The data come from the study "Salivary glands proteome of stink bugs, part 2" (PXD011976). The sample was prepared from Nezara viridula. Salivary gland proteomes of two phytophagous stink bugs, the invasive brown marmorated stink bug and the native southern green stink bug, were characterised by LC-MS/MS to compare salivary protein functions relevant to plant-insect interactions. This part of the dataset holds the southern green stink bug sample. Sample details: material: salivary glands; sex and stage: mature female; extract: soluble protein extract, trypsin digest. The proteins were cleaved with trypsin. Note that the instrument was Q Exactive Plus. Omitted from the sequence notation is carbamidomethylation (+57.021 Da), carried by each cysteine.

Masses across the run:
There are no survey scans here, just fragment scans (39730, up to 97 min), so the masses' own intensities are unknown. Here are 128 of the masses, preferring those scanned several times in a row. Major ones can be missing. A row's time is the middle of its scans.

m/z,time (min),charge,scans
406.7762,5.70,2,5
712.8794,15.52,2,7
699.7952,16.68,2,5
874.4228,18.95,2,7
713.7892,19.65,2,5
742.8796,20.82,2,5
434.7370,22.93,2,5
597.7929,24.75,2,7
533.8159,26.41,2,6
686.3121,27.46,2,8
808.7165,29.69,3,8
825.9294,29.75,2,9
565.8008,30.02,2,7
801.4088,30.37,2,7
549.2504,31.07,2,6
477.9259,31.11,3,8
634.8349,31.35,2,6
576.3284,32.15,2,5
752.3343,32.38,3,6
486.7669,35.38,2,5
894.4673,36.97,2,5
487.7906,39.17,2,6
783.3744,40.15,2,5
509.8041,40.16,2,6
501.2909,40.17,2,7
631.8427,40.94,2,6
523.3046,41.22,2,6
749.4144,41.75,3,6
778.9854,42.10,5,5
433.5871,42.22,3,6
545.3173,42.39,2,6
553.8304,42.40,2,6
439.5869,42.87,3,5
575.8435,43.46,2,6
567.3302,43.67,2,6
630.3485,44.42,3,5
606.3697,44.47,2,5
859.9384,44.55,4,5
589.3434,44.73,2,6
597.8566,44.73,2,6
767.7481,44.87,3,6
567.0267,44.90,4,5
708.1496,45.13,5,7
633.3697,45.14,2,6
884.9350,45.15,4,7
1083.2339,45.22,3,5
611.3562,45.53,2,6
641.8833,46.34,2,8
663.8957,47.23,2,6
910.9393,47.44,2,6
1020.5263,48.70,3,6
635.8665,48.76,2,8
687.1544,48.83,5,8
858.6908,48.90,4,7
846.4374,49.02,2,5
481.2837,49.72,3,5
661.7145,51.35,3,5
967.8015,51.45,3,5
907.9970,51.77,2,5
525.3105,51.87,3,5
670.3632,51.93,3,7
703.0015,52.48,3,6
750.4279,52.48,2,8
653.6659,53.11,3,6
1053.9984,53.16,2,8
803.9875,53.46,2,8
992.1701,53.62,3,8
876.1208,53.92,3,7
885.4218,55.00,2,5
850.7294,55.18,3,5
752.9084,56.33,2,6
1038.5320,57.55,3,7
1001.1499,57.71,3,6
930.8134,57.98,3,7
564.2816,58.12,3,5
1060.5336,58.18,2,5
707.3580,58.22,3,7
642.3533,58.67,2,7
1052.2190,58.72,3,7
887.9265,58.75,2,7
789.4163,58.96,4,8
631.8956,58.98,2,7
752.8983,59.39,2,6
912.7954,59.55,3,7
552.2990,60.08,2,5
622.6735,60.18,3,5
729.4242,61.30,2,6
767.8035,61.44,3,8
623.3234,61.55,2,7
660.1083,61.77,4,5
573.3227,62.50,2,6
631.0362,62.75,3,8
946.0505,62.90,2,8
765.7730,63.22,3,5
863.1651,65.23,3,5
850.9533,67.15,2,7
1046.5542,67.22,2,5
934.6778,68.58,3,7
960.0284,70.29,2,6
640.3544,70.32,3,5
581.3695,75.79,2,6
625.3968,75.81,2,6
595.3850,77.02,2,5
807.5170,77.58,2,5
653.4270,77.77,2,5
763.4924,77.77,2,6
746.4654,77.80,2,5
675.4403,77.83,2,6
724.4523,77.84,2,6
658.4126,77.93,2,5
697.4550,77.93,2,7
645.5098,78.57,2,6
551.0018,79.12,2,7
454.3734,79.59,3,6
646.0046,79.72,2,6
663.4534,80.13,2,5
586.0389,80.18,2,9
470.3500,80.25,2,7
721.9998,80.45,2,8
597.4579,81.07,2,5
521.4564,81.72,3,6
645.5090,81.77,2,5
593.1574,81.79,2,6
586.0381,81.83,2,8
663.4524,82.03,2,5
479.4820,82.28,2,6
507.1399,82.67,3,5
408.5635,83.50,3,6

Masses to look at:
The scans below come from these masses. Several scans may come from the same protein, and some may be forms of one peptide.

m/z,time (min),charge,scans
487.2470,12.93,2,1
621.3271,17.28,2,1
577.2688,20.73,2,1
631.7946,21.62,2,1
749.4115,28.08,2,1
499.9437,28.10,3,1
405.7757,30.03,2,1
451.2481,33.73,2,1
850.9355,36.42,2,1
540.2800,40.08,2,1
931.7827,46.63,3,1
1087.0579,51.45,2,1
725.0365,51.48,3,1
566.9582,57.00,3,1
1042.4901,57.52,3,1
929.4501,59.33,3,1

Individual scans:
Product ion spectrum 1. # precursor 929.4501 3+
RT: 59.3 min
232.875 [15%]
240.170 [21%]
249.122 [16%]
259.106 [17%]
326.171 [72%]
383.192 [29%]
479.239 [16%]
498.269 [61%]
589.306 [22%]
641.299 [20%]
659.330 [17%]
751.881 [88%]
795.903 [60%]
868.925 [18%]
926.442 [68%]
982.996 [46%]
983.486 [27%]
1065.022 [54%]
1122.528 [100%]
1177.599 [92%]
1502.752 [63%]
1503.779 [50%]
Peak annotations:
- y5, 479.239
- y11, 1177.599
- y11^2+, 589.306
- y14, 1502.752
- y14^2+, 751.881
- y16^2+, 868.925
- y17^2+, 926.442
- y18^2+, 982.996
- b2-H2O, 259.106
- b6-H2O, 641.299
- a2, 249.122
- PID internal, 326.171
- GPID internal, 383.192
Sequence: EFGPIDYIDFSPVEPHFFAVSSSAK
Assignment confidence: high

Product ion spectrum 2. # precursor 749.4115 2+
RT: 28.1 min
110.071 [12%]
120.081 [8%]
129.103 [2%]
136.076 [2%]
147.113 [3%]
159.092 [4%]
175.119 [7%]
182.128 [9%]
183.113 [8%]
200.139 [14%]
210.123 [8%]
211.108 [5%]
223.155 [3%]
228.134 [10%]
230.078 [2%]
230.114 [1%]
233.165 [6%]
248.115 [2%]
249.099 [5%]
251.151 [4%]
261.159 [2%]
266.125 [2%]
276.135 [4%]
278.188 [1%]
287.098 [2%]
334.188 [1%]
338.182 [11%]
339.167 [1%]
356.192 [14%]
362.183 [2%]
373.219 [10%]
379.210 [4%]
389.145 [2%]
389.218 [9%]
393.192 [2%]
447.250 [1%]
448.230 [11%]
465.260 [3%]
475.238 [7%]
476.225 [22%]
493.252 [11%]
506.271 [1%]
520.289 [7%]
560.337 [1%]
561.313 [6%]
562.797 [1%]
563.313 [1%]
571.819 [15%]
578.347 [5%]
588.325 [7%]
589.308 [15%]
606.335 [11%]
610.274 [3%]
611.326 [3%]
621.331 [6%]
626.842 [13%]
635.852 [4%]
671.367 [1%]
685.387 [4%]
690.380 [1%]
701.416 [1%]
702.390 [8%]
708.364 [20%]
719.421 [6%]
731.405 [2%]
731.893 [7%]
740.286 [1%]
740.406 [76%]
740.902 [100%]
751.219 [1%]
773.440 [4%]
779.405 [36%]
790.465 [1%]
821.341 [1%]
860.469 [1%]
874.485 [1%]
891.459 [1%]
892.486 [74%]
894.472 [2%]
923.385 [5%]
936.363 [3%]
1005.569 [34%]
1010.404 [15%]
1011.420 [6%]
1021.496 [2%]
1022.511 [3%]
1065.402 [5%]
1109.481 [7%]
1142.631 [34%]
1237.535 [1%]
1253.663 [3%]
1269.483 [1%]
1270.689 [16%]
Peak annotations:
- y1, 175.119
- y3, 373.219
- y4, 520.289
- y5, 621.331
- y6, 708.364
- y7, 779.405
- y8, 892.486
- y9, 1005.569
- y10, 1142.631
- y10^2+, 571.819
- y11, 1270.689
- y11^2+, 635.852
- y12^2+, 685.387
- b2, 228.134
- b3, 356.192
- b4, 493.252
- b5, 606.335
- b6, 719.421
- b7, 790.465
- y8-H2O, 874.485
- y11-NH3, 1253.663
- y11-H2O^2+, 626.842
- b2-H2O, 210.123
- b2-NH3, 211.108
- b3-H2O, 338.182
- b3-NH3, 339.167
- b4-H2O, 475.238
- b4-NH3, 476.225
- b5-H2O, 588.325
- b5-NH3, 589.308
- b6-H2O, 701.416
- b6-NH3, 702.390
- b8-NH3, 860.469
- a2, 200.139
- precursor-H2O^2+, 740.406
- precursor-NH3^2+, 740.902
- HI-CO internal, 223.155
- HI internal, 251.151
- QH internal, 266.125
- QHI internal, 379.210
- imm(H), 110.071
- imm(F), 120.081
Sequence: QVQHILASTFPTR
Assignment confidence: very high
Probably co-isolated: LFQVSGSCEDDIK, charge 2, m/z 749.35; its peaks: y1 147.113, b2 261.159, b3 389.218, y9 1010.404, y10 1109.481, y11 1237.535

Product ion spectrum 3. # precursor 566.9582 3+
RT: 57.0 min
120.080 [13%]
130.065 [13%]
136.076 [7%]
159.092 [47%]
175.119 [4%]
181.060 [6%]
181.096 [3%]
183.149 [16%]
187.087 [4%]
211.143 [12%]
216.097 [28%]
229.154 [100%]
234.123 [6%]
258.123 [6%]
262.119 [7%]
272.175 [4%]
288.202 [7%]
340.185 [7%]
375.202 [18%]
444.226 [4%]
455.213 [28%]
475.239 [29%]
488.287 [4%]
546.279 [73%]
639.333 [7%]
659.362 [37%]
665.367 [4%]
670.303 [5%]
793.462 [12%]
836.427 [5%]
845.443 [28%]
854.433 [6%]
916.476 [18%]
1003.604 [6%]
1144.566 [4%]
Peak annotations:
- y1, 175.119
- y3, 475.239
- y4, 546.279
- y5, 659.362
- y6, 845.443
- y7, 916.476
- b2, 216.097
- b6, 670.303
- b8, 854.433
- b8-H2O, 836.427
- PL-CO internal, 183.149
- PL internal, 211.143
- AW internal, 258.123
- PLE internal, 340.185
- PLED internal, 455.213
- PLEDIA internal, 639.333
- imm(W), 159.092
Sequence: SQPLEDIAWLAWNR
Assignment confidence: very high

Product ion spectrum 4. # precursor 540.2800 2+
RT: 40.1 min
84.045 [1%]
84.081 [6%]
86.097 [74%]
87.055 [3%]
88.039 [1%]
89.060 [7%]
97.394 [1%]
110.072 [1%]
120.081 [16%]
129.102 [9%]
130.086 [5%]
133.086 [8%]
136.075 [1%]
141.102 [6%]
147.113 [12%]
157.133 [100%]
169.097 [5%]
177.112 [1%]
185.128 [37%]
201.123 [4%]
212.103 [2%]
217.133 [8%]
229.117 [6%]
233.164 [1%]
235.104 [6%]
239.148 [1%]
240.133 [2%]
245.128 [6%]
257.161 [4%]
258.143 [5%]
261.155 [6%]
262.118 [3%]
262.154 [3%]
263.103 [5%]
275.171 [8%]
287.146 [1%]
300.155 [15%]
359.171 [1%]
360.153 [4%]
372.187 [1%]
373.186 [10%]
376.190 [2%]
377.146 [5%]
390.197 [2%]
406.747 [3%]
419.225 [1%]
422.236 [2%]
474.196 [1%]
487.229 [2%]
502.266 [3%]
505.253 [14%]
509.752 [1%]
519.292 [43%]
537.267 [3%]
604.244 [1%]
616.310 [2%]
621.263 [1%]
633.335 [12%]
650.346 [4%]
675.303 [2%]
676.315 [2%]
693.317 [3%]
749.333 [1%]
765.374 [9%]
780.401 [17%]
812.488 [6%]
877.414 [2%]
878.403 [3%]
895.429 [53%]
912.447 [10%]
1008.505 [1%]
Peak annotations:
- y1, 147.113
- y2, 275.171
- y3, 422.236
- y4, 519.292
- y5, 633.335
- y6, 780.401
- y7, 895.429
- y8, 1008.505
- b2, 185.128
- b3, 300.155
- y1-H2O, 129.102
- y1-NH3, 130.086
- y2-H2O, 257.161
- y2-NH3, 258.143
- y4-NH3, 502.266
- y5-NH3, 616.310
- y7-H2O, 877.414
- y7-NH3, 878.403
- a2, 157.133
- LD-CO internal, 201.123
- NP internal, 212.103
- PF-CO internal, 217.133
- LD internal, 229.117
- PF internal, 245.128
- FN internal, 262.118
- DF internal, 263.103
- FNP internal, 359.171
- PFQ internal, 373.186
- DFN internal, 377.146
- DFNP internal, 474.196
- NPFQ internal, 487.229
- imm(Q-NH3), 84.045
- imm(K-NH3), 84.081
- imm(L/I), 86.097
- imm(N), 87.055
- imm(D), 88.039
- imm(F), 120.081
Sequence: ALDFNPFQK
Assignment confidence: very high
Probably co-isolated: APFDLFENK, charge 2, m/z 540.77; its peaks: b2 169.097, y2 261.155, y3 390.197, y4 537.267, y5 650.346, y6 765.374, y7 912.447

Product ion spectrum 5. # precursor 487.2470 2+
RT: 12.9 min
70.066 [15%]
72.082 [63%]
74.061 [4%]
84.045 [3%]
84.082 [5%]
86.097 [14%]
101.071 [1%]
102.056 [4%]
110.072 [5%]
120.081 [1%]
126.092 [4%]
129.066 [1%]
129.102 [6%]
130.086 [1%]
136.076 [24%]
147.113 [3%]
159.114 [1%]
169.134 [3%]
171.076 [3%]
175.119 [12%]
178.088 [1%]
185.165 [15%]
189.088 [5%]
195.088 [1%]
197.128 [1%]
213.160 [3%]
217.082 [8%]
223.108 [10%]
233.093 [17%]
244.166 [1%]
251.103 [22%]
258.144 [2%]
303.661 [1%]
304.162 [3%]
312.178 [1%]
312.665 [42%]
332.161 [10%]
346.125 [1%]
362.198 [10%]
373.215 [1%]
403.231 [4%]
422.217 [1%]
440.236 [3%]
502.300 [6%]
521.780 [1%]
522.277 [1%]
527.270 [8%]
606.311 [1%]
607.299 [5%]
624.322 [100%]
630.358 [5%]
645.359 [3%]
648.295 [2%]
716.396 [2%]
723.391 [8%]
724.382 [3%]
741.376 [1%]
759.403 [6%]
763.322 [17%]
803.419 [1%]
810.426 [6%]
Peak annotations:
- y1, 175.119
- y2, 312.178
- y3, 440.236
- y4, 527.270
- y5, 624.322
- y5^2+, 312.665
- y6, 723.391
- y6^2+, 362.198
- y7, 810.426
- b2, 251.103
- y5-H2O, 606.311
- y5-NH3, 607.299
- y5-H2O^2+, 303.661
- b2-H2O, 233.093
- b3-H2O, 332.161
- a2, 223.108
- VP-CO internal, 169.134
- VP internal, 197.128
- imm(P), 70.066
- imm(V), 72.082
- imm(Q-NH3), 84.045
- imm(Q), 101.071
- imm(H), 110.072
- imm(Y), 136.076
Sequence: YSVPSQHR
Assignment confidence: very high
Probably co-isolated: TDEQVVER, charge 2, m/z 488.24; its peaks: b2 217.082, y2 304.162, b3 346.125, y3 403.231, y4 502.300, y5 630.358, y6 759.403

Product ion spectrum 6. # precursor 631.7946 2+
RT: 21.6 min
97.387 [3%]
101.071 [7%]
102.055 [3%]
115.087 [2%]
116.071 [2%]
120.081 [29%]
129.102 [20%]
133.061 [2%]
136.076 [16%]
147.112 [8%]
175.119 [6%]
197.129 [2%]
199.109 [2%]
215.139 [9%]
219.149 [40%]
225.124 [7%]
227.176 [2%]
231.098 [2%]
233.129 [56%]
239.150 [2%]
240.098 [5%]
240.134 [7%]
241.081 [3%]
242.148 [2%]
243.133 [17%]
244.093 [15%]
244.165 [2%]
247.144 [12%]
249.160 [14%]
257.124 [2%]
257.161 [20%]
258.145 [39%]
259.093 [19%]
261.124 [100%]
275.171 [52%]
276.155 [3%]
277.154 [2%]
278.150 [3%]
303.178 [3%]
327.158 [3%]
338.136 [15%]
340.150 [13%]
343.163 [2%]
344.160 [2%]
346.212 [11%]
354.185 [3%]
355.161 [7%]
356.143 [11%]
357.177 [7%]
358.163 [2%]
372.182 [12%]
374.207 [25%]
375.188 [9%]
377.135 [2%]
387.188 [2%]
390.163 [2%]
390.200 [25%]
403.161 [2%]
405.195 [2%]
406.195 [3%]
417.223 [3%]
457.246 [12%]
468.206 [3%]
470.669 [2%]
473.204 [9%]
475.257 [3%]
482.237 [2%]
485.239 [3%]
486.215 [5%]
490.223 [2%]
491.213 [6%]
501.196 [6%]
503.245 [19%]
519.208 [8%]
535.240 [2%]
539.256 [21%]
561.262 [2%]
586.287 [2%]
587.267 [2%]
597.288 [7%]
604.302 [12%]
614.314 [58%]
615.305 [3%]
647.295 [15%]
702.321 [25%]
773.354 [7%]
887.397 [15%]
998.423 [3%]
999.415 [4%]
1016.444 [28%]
Peak annotations:
- y1, 175.119
- y4, 482.237
- y5, 539.256
- y6, 702.321
- y7, 773.354
- y7^2+, 387.188
- y8, 887.397
- y9, 1016.444
- b2, 247.144
- b4, 490.223
- b5, 561.262
- y5-H2O^2+, 261.124
- y9-H2O, 998.423
- y9-NH3, 999.415
- b4-NH3, 473.204
- a2, 219.149
- VEN internal, 343.163
- imm(E), 102.055
- imm(F), 120.081
- imm(Y), 136.076
Sequence: FVENAYGGSYR
Assignment confidence: very high

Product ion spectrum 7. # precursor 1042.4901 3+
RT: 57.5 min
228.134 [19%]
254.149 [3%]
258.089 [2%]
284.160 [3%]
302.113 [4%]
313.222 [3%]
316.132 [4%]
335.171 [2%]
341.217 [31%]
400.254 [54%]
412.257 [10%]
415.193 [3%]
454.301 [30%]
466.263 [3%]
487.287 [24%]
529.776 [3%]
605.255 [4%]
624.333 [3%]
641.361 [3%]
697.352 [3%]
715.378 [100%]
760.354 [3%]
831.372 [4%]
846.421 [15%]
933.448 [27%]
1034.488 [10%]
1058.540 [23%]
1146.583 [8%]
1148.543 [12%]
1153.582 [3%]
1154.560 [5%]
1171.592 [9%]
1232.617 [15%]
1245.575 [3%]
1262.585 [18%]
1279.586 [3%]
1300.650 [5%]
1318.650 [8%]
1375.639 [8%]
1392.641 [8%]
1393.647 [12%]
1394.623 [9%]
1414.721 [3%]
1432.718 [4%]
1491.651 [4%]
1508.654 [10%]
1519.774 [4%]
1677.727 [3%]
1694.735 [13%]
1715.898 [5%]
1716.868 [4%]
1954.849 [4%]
Peak annotations:
- y4, 400.254
- y5, 487.287
- y7, 715.378
- y8, 846.421
- y9, 933.448
- y10, 1034.488
- y11, 1148.543
- y12, 1262.585
- y14, 1508.654
- y15, 1694.735
- b2, 228.134
- b3, 341.217
- b4, 412.257
- b7, 641.361
- b12, 1171.592
- b13, 1318.650
- b7-NH3, 624.333
- b12-H2O, 1153.582
- b12-NH3, 1154.560
- b13-H2O, 1300.650
- b14-NH3, 1414.721
- a3, 313.222
- PGV internal, 254.149
- WD internal, 302.113
- SMP internal, 316.132
Sequence: NLLATGASNSEIFIWDMNNTSMPMSPGVK
Assignment confidence: high

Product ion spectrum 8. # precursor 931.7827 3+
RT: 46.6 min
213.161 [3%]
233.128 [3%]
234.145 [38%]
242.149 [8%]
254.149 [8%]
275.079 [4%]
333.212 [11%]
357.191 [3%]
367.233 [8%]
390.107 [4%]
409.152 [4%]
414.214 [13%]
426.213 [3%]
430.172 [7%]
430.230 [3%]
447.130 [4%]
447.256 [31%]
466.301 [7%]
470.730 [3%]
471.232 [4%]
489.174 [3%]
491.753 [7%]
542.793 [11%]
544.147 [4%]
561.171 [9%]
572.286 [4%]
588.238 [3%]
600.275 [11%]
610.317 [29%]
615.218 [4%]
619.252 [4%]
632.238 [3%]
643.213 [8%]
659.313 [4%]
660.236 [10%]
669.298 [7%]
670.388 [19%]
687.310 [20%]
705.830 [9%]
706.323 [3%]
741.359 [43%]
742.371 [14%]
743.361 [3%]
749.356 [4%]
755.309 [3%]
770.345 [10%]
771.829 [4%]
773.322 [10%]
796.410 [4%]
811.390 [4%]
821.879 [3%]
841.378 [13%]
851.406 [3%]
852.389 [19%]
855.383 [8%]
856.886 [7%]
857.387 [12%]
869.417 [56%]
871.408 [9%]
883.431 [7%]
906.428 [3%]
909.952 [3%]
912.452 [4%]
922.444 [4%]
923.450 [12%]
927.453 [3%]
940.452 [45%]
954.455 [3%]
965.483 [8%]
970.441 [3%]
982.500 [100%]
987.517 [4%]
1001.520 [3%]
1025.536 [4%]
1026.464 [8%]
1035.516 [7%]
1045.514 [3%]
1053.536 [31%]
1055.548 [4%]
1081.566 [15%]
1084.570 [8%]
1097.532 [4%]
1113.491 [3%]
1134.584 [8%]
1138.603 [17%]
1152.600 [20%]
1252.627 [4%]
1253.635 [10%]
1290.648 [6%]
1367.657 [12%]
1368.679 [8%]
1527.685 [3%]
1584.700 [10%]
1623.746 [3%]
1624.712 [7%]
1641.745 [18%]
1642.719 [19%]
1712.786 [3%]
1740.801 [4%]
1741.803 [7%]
Peak annotations:
- y2, 234.145
- y3, 333.212
- y4, 447.256
- y5, 610.317
- y6, 741.359
- y7, 869.417
- y8, 982.500
- y8^2+, 491.753
- y9, 1081.566
- y10, 1138.603
- y11, 1252.627
- y12, 1367.657
- y13, 1527.685
- y14, 1584.700
- y15, 1641.745
- y16, 1740.801
- y17^2+, 927.453
- y21^2+, 1097.532
- b3, 357.191
- b4, 414.214
- b5, 471.232
- b6, 600.275
- b7, 687.310
- b9, 841.378
- b10, 940.452
- b11, 1053.536
- b12, 1152.600
- b18, 1712.786
- y4-NH3, 430.230
- y7-H2O, 851.406
- y7-NH3, 852.389
- y7-H2O^2+, 426.213
- y8-NH3, 965.483
- y15-NH3, 1624.712
- y20-NH3^2+, 1045.514
- b7-H2O, 669.298
- b10-H2O, 922.444
- b11-H2O, 1035.516
- b12-H2O, 1134.584
- a6, 572.286
- a7, 659.313
- a10, 912.452
- a11, 1025.536
- VI internal, 213.161
- IQ internal, 242.149
- PGV internal, 254.149
- GGC internal, 275.079
- PGVI internal, 367.233
- CDN internal, 390.107
- MYN internal, 409.152
- WGGE internal, 430.172
- GCDN internal, 447.130
- PGVIV internal, 466.301
- y16 13C, 1741.803
Sequence: VAWGGESPGVIVGGCDNGVIQMYNVSK
Assignment confidence: very high

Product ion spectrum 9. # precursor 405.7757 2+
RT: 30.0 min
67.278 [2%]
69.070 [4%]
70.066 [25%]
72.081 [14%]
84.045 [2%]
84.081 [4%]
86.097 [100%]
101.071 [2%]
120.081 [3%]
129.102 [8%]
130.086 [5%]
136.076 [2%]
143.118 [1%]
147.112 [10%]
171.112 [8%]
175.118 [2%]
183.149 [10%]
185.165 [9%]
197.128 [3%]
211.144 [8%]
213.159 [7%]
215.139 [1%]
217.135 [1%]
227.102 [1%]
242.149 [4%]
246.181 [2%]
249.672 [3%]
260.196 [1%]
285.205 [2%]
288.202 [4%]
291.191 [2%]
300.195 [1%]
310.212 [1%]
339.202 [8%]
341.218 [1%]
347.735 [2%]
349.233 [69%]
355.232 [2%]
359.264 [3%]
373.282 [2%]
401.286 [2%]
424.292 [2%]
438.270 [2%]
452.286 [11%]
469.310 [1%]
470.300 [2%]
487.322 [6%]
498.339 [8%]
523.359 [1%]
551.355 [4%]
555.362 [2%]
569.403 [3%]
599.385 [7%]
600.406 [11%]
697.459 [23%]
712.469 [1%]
Peak annotations:
- y1, 147.112
- y2, 246.181
- y3, 359.264
- y4, 487.322
- y5, 600.406
- y6, 697.459
- y6^2+, 349.233
- b2, 211.144
- b4, 452.286
- y1-H2O, 129.102
- y1-NH3, 130.086
- y4-H2O, 469.310
- y4-NH3, 470.300
- a2, 183.149
- a4, 424.292
- LV-CO internal, 185.165
- LV internal, 213.159
- QLV internal, 341.218
- LQL internal, 355.232
- imm(P), 70.066
- imm(V), 72.081
- imm(Q-NH3), 84.045
- imm(K-NH3), 84.081
- imm(L/I), 86.097
- imm(Q), 101.071
Sequence: IPLQLVK
Assignment confidence: high
Probably co-isolated: LGAPVLLK, charge 2, m/z 405.78; its peaks: b2 171.112, b3 242.149, y2 260.196, b4 339.202, y3 373.282, b5 438.270, b6 551.355, y5 569.403

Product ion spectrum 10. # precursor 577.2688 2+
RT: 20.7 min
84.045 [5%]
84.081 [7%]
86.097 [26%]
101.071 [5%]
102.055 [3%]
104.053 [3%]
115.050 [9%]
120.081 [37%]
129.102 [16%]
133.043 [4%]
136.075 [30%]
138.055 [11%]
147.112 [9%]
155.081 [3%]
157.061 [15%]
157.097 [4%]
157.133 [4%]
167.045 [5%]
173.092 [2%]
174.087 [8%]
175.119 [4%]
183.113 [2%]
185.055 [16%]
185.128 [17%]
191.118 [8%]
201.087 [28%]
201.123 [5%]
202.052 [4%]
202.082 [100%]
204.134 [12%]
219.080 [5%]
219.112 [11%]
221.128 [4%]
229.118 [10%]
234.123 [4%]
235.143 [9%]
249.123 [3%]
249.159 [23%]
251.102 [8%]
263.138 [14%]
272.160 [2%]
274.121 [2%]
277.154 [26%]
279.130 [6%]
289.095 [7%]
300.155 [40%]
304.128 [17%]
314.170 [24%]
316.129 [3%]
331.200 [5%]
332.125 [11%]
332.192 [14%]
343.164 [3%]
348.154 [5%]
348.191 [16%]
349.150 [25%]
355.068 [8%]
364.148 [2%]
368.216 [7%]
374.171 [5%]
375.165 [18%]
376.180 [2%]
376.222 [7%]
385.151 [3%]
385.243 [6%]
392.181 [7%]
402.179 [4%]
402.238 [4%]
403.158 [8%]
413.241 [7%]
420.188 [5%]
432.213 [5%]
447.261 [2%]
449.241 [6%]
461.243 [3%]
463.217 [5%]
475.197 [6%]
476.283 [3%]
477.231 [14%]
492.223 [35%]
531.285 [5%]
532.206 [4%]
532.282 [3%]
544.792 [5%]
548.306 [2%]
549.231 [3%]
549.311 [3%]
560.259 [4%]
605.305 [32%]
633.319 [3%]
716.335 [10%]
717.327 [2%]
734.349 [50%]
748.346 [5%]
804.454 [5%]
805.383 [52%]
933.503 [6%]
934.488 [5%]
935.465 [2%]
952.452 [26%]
Peak annotations:
- y1, 147.112
- y2, 204.134
- y3, 332.192
- y4, 492.223
- y5, 605.305
- y6, 734.349
- y7, 805.383
- y8, 952.452
- b2, 202.082
- b3, 349.150
- b4, 420.188
- b5, 549.231
- y1-H2O, 129.102
- y4-NH3, 475.197
- y6-H2O, 716.335
- y6-NH3, 717.327
- b2-NH3, 185.055
- b3-NH3, 332.125
- b4-H2O, 402.179
- b4-NH3, 403.158
- b5-NH3, 532.206
- a2, 174.087
- AE-CO internal, 173.092
- FA-CO internal, 191.118
- AE internal, 201.087
- FA internal, 219.112
- IC internal, 274.121
- CQ internal, 289.095
- AEI internal, 314.170
- FAE internal, 348.154
- imm(E-H2O), 84.045
- imm(K-NH3), 84.081
- imm(L/I), 86.097
- imm(Q), 101.071
- imm(E), 102.055
- imm(F), 120.081
- imm(C(cam)), 133.043
Sequence: SNFAEICQGK
Assignment confidence: very high

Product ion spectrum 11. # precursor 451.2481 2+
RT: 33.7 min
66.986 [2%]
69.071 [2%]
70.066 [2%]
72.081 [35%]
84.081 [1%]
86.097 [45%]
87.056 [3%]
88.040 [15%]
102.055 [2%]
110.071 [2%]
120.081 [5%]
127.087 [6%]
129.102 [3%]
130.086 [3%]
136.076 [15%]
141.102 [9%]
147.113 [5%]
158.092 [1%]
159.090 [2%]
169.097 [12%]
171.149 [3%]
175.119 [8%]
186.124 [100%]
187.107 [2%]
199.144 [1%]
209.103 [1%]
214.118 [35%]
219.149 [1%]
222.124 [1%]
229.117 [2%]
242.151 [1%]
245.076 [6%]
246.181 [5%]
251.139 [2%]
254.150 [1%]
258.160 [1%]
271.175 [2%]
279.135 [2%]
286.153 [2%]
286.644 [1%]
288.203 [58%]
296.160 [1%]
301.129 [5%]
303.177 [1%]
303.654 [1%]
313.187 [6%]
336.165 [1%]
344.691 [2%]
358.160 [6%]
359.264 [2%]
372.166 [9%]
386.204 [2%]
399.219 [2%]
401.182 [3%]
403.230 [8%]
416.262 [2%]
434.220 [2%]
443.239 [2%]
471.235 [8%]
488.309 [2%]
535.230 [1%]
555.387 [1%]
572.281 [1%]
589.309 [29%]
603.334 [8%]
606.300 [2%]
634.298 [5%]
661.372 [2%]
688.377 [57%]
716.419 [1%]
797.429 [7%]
Peak annotations:
- y1, 175.119
- y2, 288.203
- y3, 403.230
- y4, 589.309
- y5, 688.377
- y5^2+, 344.691
- b2, 214.118
- b3, 313.187
- y1-NH3, 158.092
- y2-NH3, 271.175
- y3-NH3, 386.204
- y4-NH3, 572.281
- y4-H2O^2+, 286.153
- y4-NH3^2+, 286.644
- b3-NH3, 296.160
- a1, 87.056
- a2, 186.124
- VV-CO internal, 171.149
- VV internal, 199.144
- DL internal, 229.117
- VWD internal, 401.182
- imm(V), 72.081
- imm(L/I), 86.097
- imm(D), 88.040
- imm(W), 159.090
Sequence: NVVWDLR
Assignment confidence: very high

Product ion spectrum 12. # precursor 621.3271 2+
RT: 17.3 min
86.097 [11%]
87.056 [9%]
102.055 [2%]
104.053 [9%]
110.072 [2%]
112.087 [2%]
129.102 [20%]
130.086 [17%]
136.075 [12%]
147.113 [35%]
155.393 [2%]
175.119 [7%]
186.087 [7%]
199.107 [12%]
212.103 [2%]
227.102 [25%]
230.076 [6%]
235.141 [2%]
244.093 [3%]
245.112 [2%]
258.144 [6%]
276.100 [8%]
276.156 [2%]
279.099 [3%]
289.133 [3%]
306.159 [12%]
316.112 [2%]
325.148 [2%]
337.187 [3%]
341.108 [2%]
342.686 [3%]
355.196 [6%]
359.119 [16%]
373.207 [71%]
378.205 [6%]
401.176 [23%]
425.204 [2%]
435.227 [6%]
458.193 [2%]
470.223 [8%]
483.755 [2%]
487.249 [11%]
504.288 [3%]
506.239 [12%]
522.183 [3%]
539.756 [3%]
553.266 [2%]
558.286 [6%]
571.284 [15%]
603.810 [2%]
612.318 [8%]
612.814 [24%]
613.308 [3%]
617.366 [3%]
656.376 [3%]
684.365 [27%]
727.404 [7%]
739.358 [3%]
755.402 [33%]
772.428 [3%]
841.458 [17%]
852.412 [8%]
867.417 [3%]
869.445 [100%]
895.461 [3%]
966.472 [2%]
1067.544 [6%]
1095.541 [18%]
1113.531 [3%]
Peak annotations:
- y1, 147.113
- y2, 276.156
- y3, 373.207
- y4, 487.249
- y5, 558.286
- b3, 401.176
- b4, 458.193
- b5, 571.284
- b6, 684.365
- b6^2+, 342.686
- b7, 755.402
- b7^2+, 378.205
- b8, 869.445
- b8^2+, 435.227
- b9^2+, 483.755
- b10, 1095.541
- y1-H2O, 129.102
- y1-NH3, 130.086
- y2-H2O, 258.144
- y3-H2O, 355.196
- y4-NH3, 470.223
- y10-H2O, 1067.544
- b5-H2O, 553.266
- b8-NH3, 852.412
- b10-NH3^2+, 539.756
- a7, 727.404
- precursor-H2O^2+, 612.318
- precursor-NH3^2+, 612.814
- AN internal, 186.087
- PE-CO internal, 199.107
- NP internal, 212.103
- PE internal, 227.102
- imm(L/I), 86.097
- imm(N), 87.056
- imm(E), 102.055
- imm(R-NH3), 112.087
Sequence: REDGLIANPEK
Assignment confidence: very high

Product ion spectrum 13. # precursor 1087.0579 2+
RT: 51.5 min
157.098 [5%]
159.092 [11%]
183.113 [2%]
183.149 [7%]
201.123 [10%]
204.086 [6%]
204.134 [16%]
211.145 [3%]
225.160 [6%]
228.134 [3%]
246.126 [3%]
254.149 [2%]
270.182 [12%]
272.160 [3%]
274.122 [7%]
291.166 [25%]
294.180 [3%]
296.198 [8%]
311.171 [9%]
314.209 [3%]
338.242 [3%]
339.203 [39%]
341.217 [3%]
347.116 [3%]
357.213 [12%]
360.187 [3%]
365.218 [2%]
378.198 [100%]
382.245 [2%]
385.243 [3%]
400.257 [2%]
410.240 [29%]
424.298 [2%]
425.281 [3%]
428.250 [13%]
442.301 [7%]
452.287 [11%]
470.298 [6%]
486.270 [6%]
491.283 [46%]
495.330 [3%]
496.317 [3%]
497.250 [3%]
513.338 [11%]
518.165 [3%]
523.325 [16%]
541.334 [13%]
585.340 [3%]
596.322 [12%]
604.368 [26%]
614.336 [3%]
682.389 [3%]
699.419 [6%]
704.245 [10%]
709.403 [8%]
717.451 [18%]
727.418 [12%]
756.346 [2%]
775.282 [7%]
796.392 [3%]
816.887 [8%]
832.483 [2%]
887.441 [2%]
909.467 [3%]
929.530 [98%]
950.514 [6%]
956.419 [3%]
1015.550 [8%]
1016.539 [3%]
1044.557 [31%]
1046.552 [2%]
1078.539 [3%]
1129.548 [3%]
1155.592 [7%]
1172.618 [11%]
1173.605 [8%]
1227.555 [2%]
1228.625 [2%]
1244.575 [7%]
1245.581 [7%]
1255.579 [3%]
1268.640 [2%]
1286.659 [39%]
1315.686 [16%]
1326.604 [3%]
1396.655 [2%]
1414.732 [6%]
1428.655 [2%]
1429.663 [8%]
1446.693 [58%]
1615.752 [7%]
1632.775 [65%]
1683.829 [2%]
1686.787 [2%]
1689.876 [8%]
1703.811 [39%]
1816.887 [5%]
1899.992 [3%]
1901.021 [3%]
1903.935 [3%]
Peak annotations:
- y2, 204.134
- y3, 291.166
- y4, 378.198
- y5, 491.283
- y6, 604.368
- y7, 717.451
- y8, 832.483
- y9, 929.530
- y10, 1044.557
- y11, 1172.618
- y12, 1286.659
- y13, 1446.693
- y14, 1632.775
- y14^2+, 816.887
- y15, 1703.811
- y16, 1816.887
- y17, 1903.935
- b2, 157.098
- b3, 270.182
- b4, 357.213
- b5, 470.298
- b6, 541.334
- b7, 727.418
- b8, 887.441
- b10, 1129.548
- b11, 1244.575
- y4-H2O, 360.187
- y11-NH3, 1155.592
- y12-H2O, 1268.640
- y13-NH3, 1429.663
- y14-NH3, 1615.752
- y15-NH3, 1686.787
- b4-H2O, 339.203
- b5-H2O, 452.287
- b6-H2O, 523.325
- b7-H2O, 709.403
- b11-NH3, 1227.555
- a5, 442.301
- a6, 513.338
- a7, 699.419
- precursor-NH3^2+, 1078.539
- LS-H2O internal, 183.113
- LS internal, 201.123
- SLA-H2O internal, 254.149
- SLA internal, 272.160
- LSL-H2O internal, 296.198
- LSL internal, 314.209
- WC internal, 347.116
- LSLA internal, 385.243
- CNQD internal, 518.165
- imm(W), 159.092
- b11 13C, 1245.581
Sequence: GVLSLAWCNQDPDLLISSGK
Assignment confidence: high

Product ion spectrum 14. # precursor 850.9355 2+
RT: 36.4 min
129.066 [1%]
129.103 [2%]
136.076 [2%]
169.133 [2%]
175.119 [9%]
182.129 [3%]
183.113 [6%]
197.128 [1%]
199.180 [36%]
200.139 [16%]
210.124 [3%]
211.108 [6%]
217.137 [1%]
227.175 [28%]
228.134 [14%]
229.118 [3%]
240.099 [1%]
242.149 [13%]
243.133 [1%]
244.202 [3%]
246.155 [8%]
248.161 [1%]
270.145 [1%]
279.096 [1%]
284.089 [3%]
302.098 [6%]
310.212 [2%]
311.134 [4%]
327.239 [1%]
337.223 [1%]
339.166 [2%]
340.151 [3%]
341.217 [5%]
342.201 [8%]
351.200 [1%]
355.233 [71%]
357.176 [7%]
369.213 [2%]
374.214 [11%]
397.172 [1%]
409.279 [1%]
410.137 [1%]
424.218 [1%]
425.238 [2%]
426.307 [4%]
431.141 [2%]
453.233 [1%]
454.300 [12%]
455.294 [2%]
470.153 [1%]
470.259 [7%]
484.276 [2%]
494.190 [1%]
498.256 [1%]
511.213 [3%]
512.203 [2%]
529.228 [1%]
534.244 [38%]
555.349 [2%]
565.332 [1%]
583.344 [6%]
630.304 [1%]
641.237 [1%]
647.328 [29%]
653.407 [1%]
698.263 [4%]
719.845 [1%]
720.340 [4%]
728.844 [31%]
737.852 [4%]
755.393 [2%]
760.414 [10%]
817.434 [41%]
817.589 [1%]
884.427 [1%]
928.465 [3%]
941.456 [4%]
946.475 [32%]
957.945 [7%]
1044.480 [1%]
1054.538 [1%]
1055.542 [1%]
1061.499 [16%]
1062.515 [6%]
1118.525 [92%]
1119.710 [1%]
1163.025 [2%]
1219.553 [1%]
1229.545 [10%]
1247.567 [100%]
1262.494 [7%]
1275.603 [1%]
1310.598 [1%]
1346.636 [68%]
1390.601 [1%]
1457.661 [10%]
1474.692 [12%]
Peak annotations:
- y1, 175.119
- y2, 246.155
- y3, 374.214
- y4, 534.244
- y5, 647.328
- y6, 760.414
- y7, 817.434
- y8, 946.475
- y9, 1061.499
- y10, 1118.525
- y11, 1247.567
- y12, 1346.636
- y13, 1474.692
- y13^2+, 737.852
- b2, 227.175
- b3, 355.233
- b4, 454.300
- b5, 583.344
- b7, 755.393
- b8, 884.427
- b9, 941.456
- b10, 1054.538
- y5-NH3, 630.304
- y8-H2O, 928.465
- y9-NH3, 1044.480
- y11-H2O, 1229.545
- y13-NH3, 1457.661
- y13-H2O^2+, 728.844
- b3-H2O, 337.223
- b5-H2O, 565.332
- a2, 199.180
- a3, 327.239
- a4, 426.307
- a5, 555.349
- QV-CO internal, 200.139
- VE-H2O internal, 211.108
- QV internal, 228.134
- VE internal, 229.118
- LQ internal, 242.149
- EGD-H2O internal, 284.089
- EGD internal, 302.098
- QVE-H2O internal, 339.166
- LQV internal, 341.217
- QVE internal, 357.176
- EGDE internal, 431.141
- LQVE internal, 470.259
- b10 13C, 1055.542
Sequence: LLQVEGDEGLLCQAR
Assignment confidence: very high

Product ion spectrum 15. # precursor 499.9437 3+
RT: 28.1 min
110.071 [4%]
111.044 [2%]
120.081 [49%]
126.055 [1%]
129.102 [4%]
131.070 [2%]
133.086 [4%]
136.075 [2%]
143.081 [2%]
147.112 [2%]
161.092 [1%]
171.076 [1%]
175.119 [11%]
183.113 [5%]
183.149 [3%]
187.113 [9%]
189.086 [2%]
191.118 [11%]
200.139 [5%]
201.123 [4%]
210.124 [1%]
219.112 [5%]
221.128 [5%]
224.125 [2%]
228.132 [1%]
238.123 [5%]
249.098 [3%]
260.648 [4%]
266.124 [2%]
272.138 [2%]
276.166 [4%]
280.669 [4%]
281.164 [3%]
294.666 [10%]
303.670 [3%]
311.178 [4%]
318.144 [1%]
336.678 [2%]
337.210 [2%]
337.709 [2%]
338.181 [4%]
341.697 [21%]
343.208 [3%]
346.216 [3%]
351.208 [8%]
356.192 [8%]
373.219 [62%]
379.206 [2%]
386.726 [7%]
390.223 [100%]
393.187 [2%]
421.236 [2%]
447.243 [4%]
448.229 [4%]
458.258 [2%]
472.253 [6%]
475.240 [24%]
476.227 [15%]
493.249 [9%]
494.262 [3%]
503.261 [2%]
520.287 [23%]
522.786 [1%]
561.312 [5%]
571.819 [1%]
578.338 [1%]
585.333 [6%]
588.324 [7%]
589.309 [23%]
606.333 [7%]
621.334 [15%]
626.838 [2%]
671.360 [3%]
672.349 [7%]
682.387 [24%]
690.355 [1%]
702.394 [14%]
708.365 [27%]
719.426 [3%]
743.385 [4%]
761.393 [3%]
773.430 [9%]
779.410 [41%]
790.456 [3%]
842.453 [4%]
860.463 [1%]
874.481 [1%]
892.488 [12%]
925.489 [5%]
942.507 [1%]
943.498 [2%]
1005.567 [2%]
The same neutral mass as scan 2, at another charge and at about the same time. Shared peaks include scan 2's y3, y4, y5, y6, y7, y8, y9 and y10^2+.
Peak annotations:
- y1, 175.119
- y2, 276.166
- y3, 373.219
- y3^2+, 187.113
- y4, 520.287
- y4^2+, 260.648
- y5, 621.334
- y6, 708.365
- y7, 779.410
- y8, 892.488
- y9, 1005.567
- y10^2+, 571.819
- b2, 228.132
- b3, 356.192
- b4, 493.249
- b5, 606.333
- b5^2+, 303.670
- b6, 719.426
- b7, 790.456
- y4-NH3, 503.261
- y6-H2O, 690.355
- y7-H2O, 761.393
- y8-H2O, 874.481
- y11-H2O^2+, 626.838
- b2-H2O, 210.124
- b3-H2O, 338.181
- b4-H2O, 475.240
- b4-NH3, 476.227
- b4-H2O^2+, 238.123
- b5-H2O, 588.324
- b5-NH3, 589.309
- b5-H2O^2+, 294.666
- b6-NH3, 702.394
- b6-H2O^2+, 351.208
- b7-NH3, 773.430
- b7-H2O^2+, 386.726
- b8-NH3, 860.463
- a2, 200.139
- a5, 578.338
- precursor-NH3^3+, 494.262
- ST-CO internal, 161.092
- ST-H2O internal, 171.076
- ST internal, 189.086
- QH internal, 266.124
- QHI internal, 379.206
- imm(H), 110.071
- imm(F), 120.081
Sequence: QVQHILASTFPTR
Assignment confidence: very high

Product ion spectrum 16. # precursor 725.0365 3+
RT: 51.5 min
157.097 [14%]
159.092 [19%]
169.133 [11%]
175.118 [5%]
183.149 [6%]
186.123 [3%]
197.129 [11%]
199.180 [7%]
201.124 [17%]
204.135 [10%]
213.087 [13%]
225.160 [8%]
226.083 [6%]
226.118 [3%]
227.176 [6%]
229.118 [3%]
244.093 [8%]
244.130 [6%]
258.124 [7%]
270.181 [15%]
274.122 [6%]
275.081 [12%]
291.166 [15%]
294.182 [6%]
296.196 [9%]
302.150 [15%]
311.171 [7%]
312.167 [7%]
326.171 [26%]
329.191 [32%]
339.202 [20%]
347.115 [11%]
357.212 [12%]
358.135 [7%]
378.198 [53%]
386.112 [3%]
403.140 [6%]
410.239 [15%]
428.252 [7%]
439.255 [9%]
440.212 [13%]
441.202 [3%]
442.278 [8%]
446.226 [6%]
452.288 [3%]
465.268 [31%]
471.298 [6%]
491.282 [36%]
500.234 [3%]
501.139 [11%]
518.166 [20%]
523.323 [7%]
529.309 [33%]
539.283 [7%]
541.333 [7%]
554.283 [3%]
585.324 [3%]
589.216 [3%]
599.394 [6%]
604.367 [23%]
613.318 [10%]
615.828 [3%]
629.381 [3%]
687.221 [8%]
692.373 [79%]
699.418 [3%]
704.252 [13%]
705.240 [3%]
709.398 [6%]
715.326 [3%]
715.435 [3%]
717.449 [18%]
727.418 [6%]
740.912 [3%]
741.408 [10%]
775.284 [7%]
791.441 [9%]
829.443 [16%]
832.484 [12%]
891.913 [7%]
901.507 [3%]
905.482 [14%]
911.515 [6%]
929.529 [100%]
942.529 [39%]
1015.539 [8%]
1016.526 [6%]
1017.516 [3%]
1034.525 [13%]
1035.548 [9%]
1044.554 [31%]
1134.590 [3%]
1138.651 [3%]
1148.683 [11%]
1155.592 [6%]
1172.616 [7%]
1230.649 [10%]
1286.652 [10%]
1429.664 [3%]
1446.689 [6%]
Same neutral mass as scan 13, at another charge and at about the same time. The peaks in common include scan 13's y6, y7, y8, y9, y10, y11, y12 and y13.
Peak annotations:
- y2, 204.135
- y3, 291.166
- y4, 378.198
- y5, 491.282
- y6, 604.367
- y7, 717.449
- y8, 832.484
- y9, 929.529
- y9^2+, 465.268
- y10, 1044.554
- y11, 1172.616
- y12, 1286.652
- y13, 1446.689
- b2, 157.097
- b3, 270.181
- b4, 357.212
- b6, 541.333
- b7, 727.418
- y2-H2O, 186.123
- y9-H2O, 911.515
- y11-NH3, 1155.592
- y13-NH3, 1429.664
- b4-H2O, 339.202
- b5-H2O, 452.288
- b6-H2O, 523.323
- b7-H2O, 709.398
- a7, 699.418
- LL-CO internal, 199.180
- LS internal, 201.124
- DP internal, 213.087
- LL internal, 227.176
- QD internal, 244.093
- AW internal, 258.124
- CN internal, 275.081
- PDL internal, 326.171
- WC internal, 347.115
- NQD internal, 358.135
- CNQ internal, 403.140
- PDLL internal, 439.255
- CNQD internal, 518.166
- WCNQ internal, 589.216
- imm(W), 159.092
Sequence: GVLSLAWCNQDPDLLISSGK
Assignment confidence: very high
Probably co-isolated: DLDKPFLLPVENVYSIPGR, charge 3, m/z 724.73; its peaks: y1 175.118, b2 229.118, y3 329.191, y4 442.278, y5 529.309, y6 692.373, y7 791.441, b7 829.443, y8 905.482, b8 942.529, y9 1034.525, b10 1138.651, y11 1230.649

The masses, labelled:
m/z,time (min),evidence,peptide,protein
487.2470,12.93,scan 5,YSVPSQHR,Protein transport protein Sec31A (A0A9P0HEH4)
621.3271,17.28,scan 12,REDGLIANPEK,Protein transport protein Sec31A (A0A9P0HEH4)
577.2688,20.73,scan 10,SNFAEICQGK,Protein transport protein Sec31A (A0A9P0HEH4)
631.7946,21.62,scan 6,FVENAYGGSYR,U3 small nucleolar RNA-associated protein 15 homolog (A0A9P0MX29)
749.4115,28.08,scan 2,QVQHILASTFPTR,Protein transport protein Sec31A (A0A9P0HEH4)
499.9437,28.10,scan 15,QVQHILASTFPTR,Protein transport protein Sec31A (A0A9P0HEH4)
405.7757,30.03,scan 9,IPLQLVK,-
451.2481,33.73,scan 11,NVVWDLR,Protein transport protein Sec31A (A0A9P0HEH4)
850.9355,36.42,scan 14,LLQVEGDEGLLCQAR,Protein transport protein Sec31A (A0A9P0HEH4)
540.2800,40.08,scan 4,ALDFNPFQK,Protein transport protein Sec31A (A0A9P0HEH4)
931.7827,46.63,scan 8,VAWGGESPGVIVGGCDNGVIQMYNVSK,Protein transport protein Sec31A (A0A9P0HEH4)
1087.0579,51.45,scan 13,GVLSLAWCNQDPDLLISSGK,Protein transport protein Sec31A (A0A9P0HEH4)
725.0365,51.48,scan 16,GVLSLAWCNQDPDLLISSGK,Protein transport protein Sec31A (A0A9P0HEH4)
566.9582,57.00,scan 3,SQPLEDIAWLAWNR,Protein transport protein Sec31A (A0A9P0HEH4)
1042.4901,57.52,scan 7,NLLATGASNSEIFIWDMNNTSMPMSPGVK,Protein transport protein Sec31A (A0A9P0HEH4)
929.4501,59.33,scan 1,EFGPIDYIDFSPVEPHFFAVSSSAK,U3 small nucleolar RNA-associated protein 15 homolog (A0A9P0MX29)

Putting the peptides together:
- Scans 1 and 6: 2 peptides of U3 small nucleolar RNA-associated protein 15 homolog (NEZAVI_LOCUS13794, A0A9P0MX29). These scans cover residues 37-61 and 79-89 of its 527 residues.
- Scans 2, 3, 4, 5, 7, 8, 10, 11, 12, 13, 14, 15 and 16: 11 peptides of Protein transport protein Sec31A (NEZAVI_LOCUS9602, A0A9P0HEH4). These scans cover residues 61-68, 72-98, 102-112, 119-190, 253-272, 350-364 and 373-382 of its 1300 residues.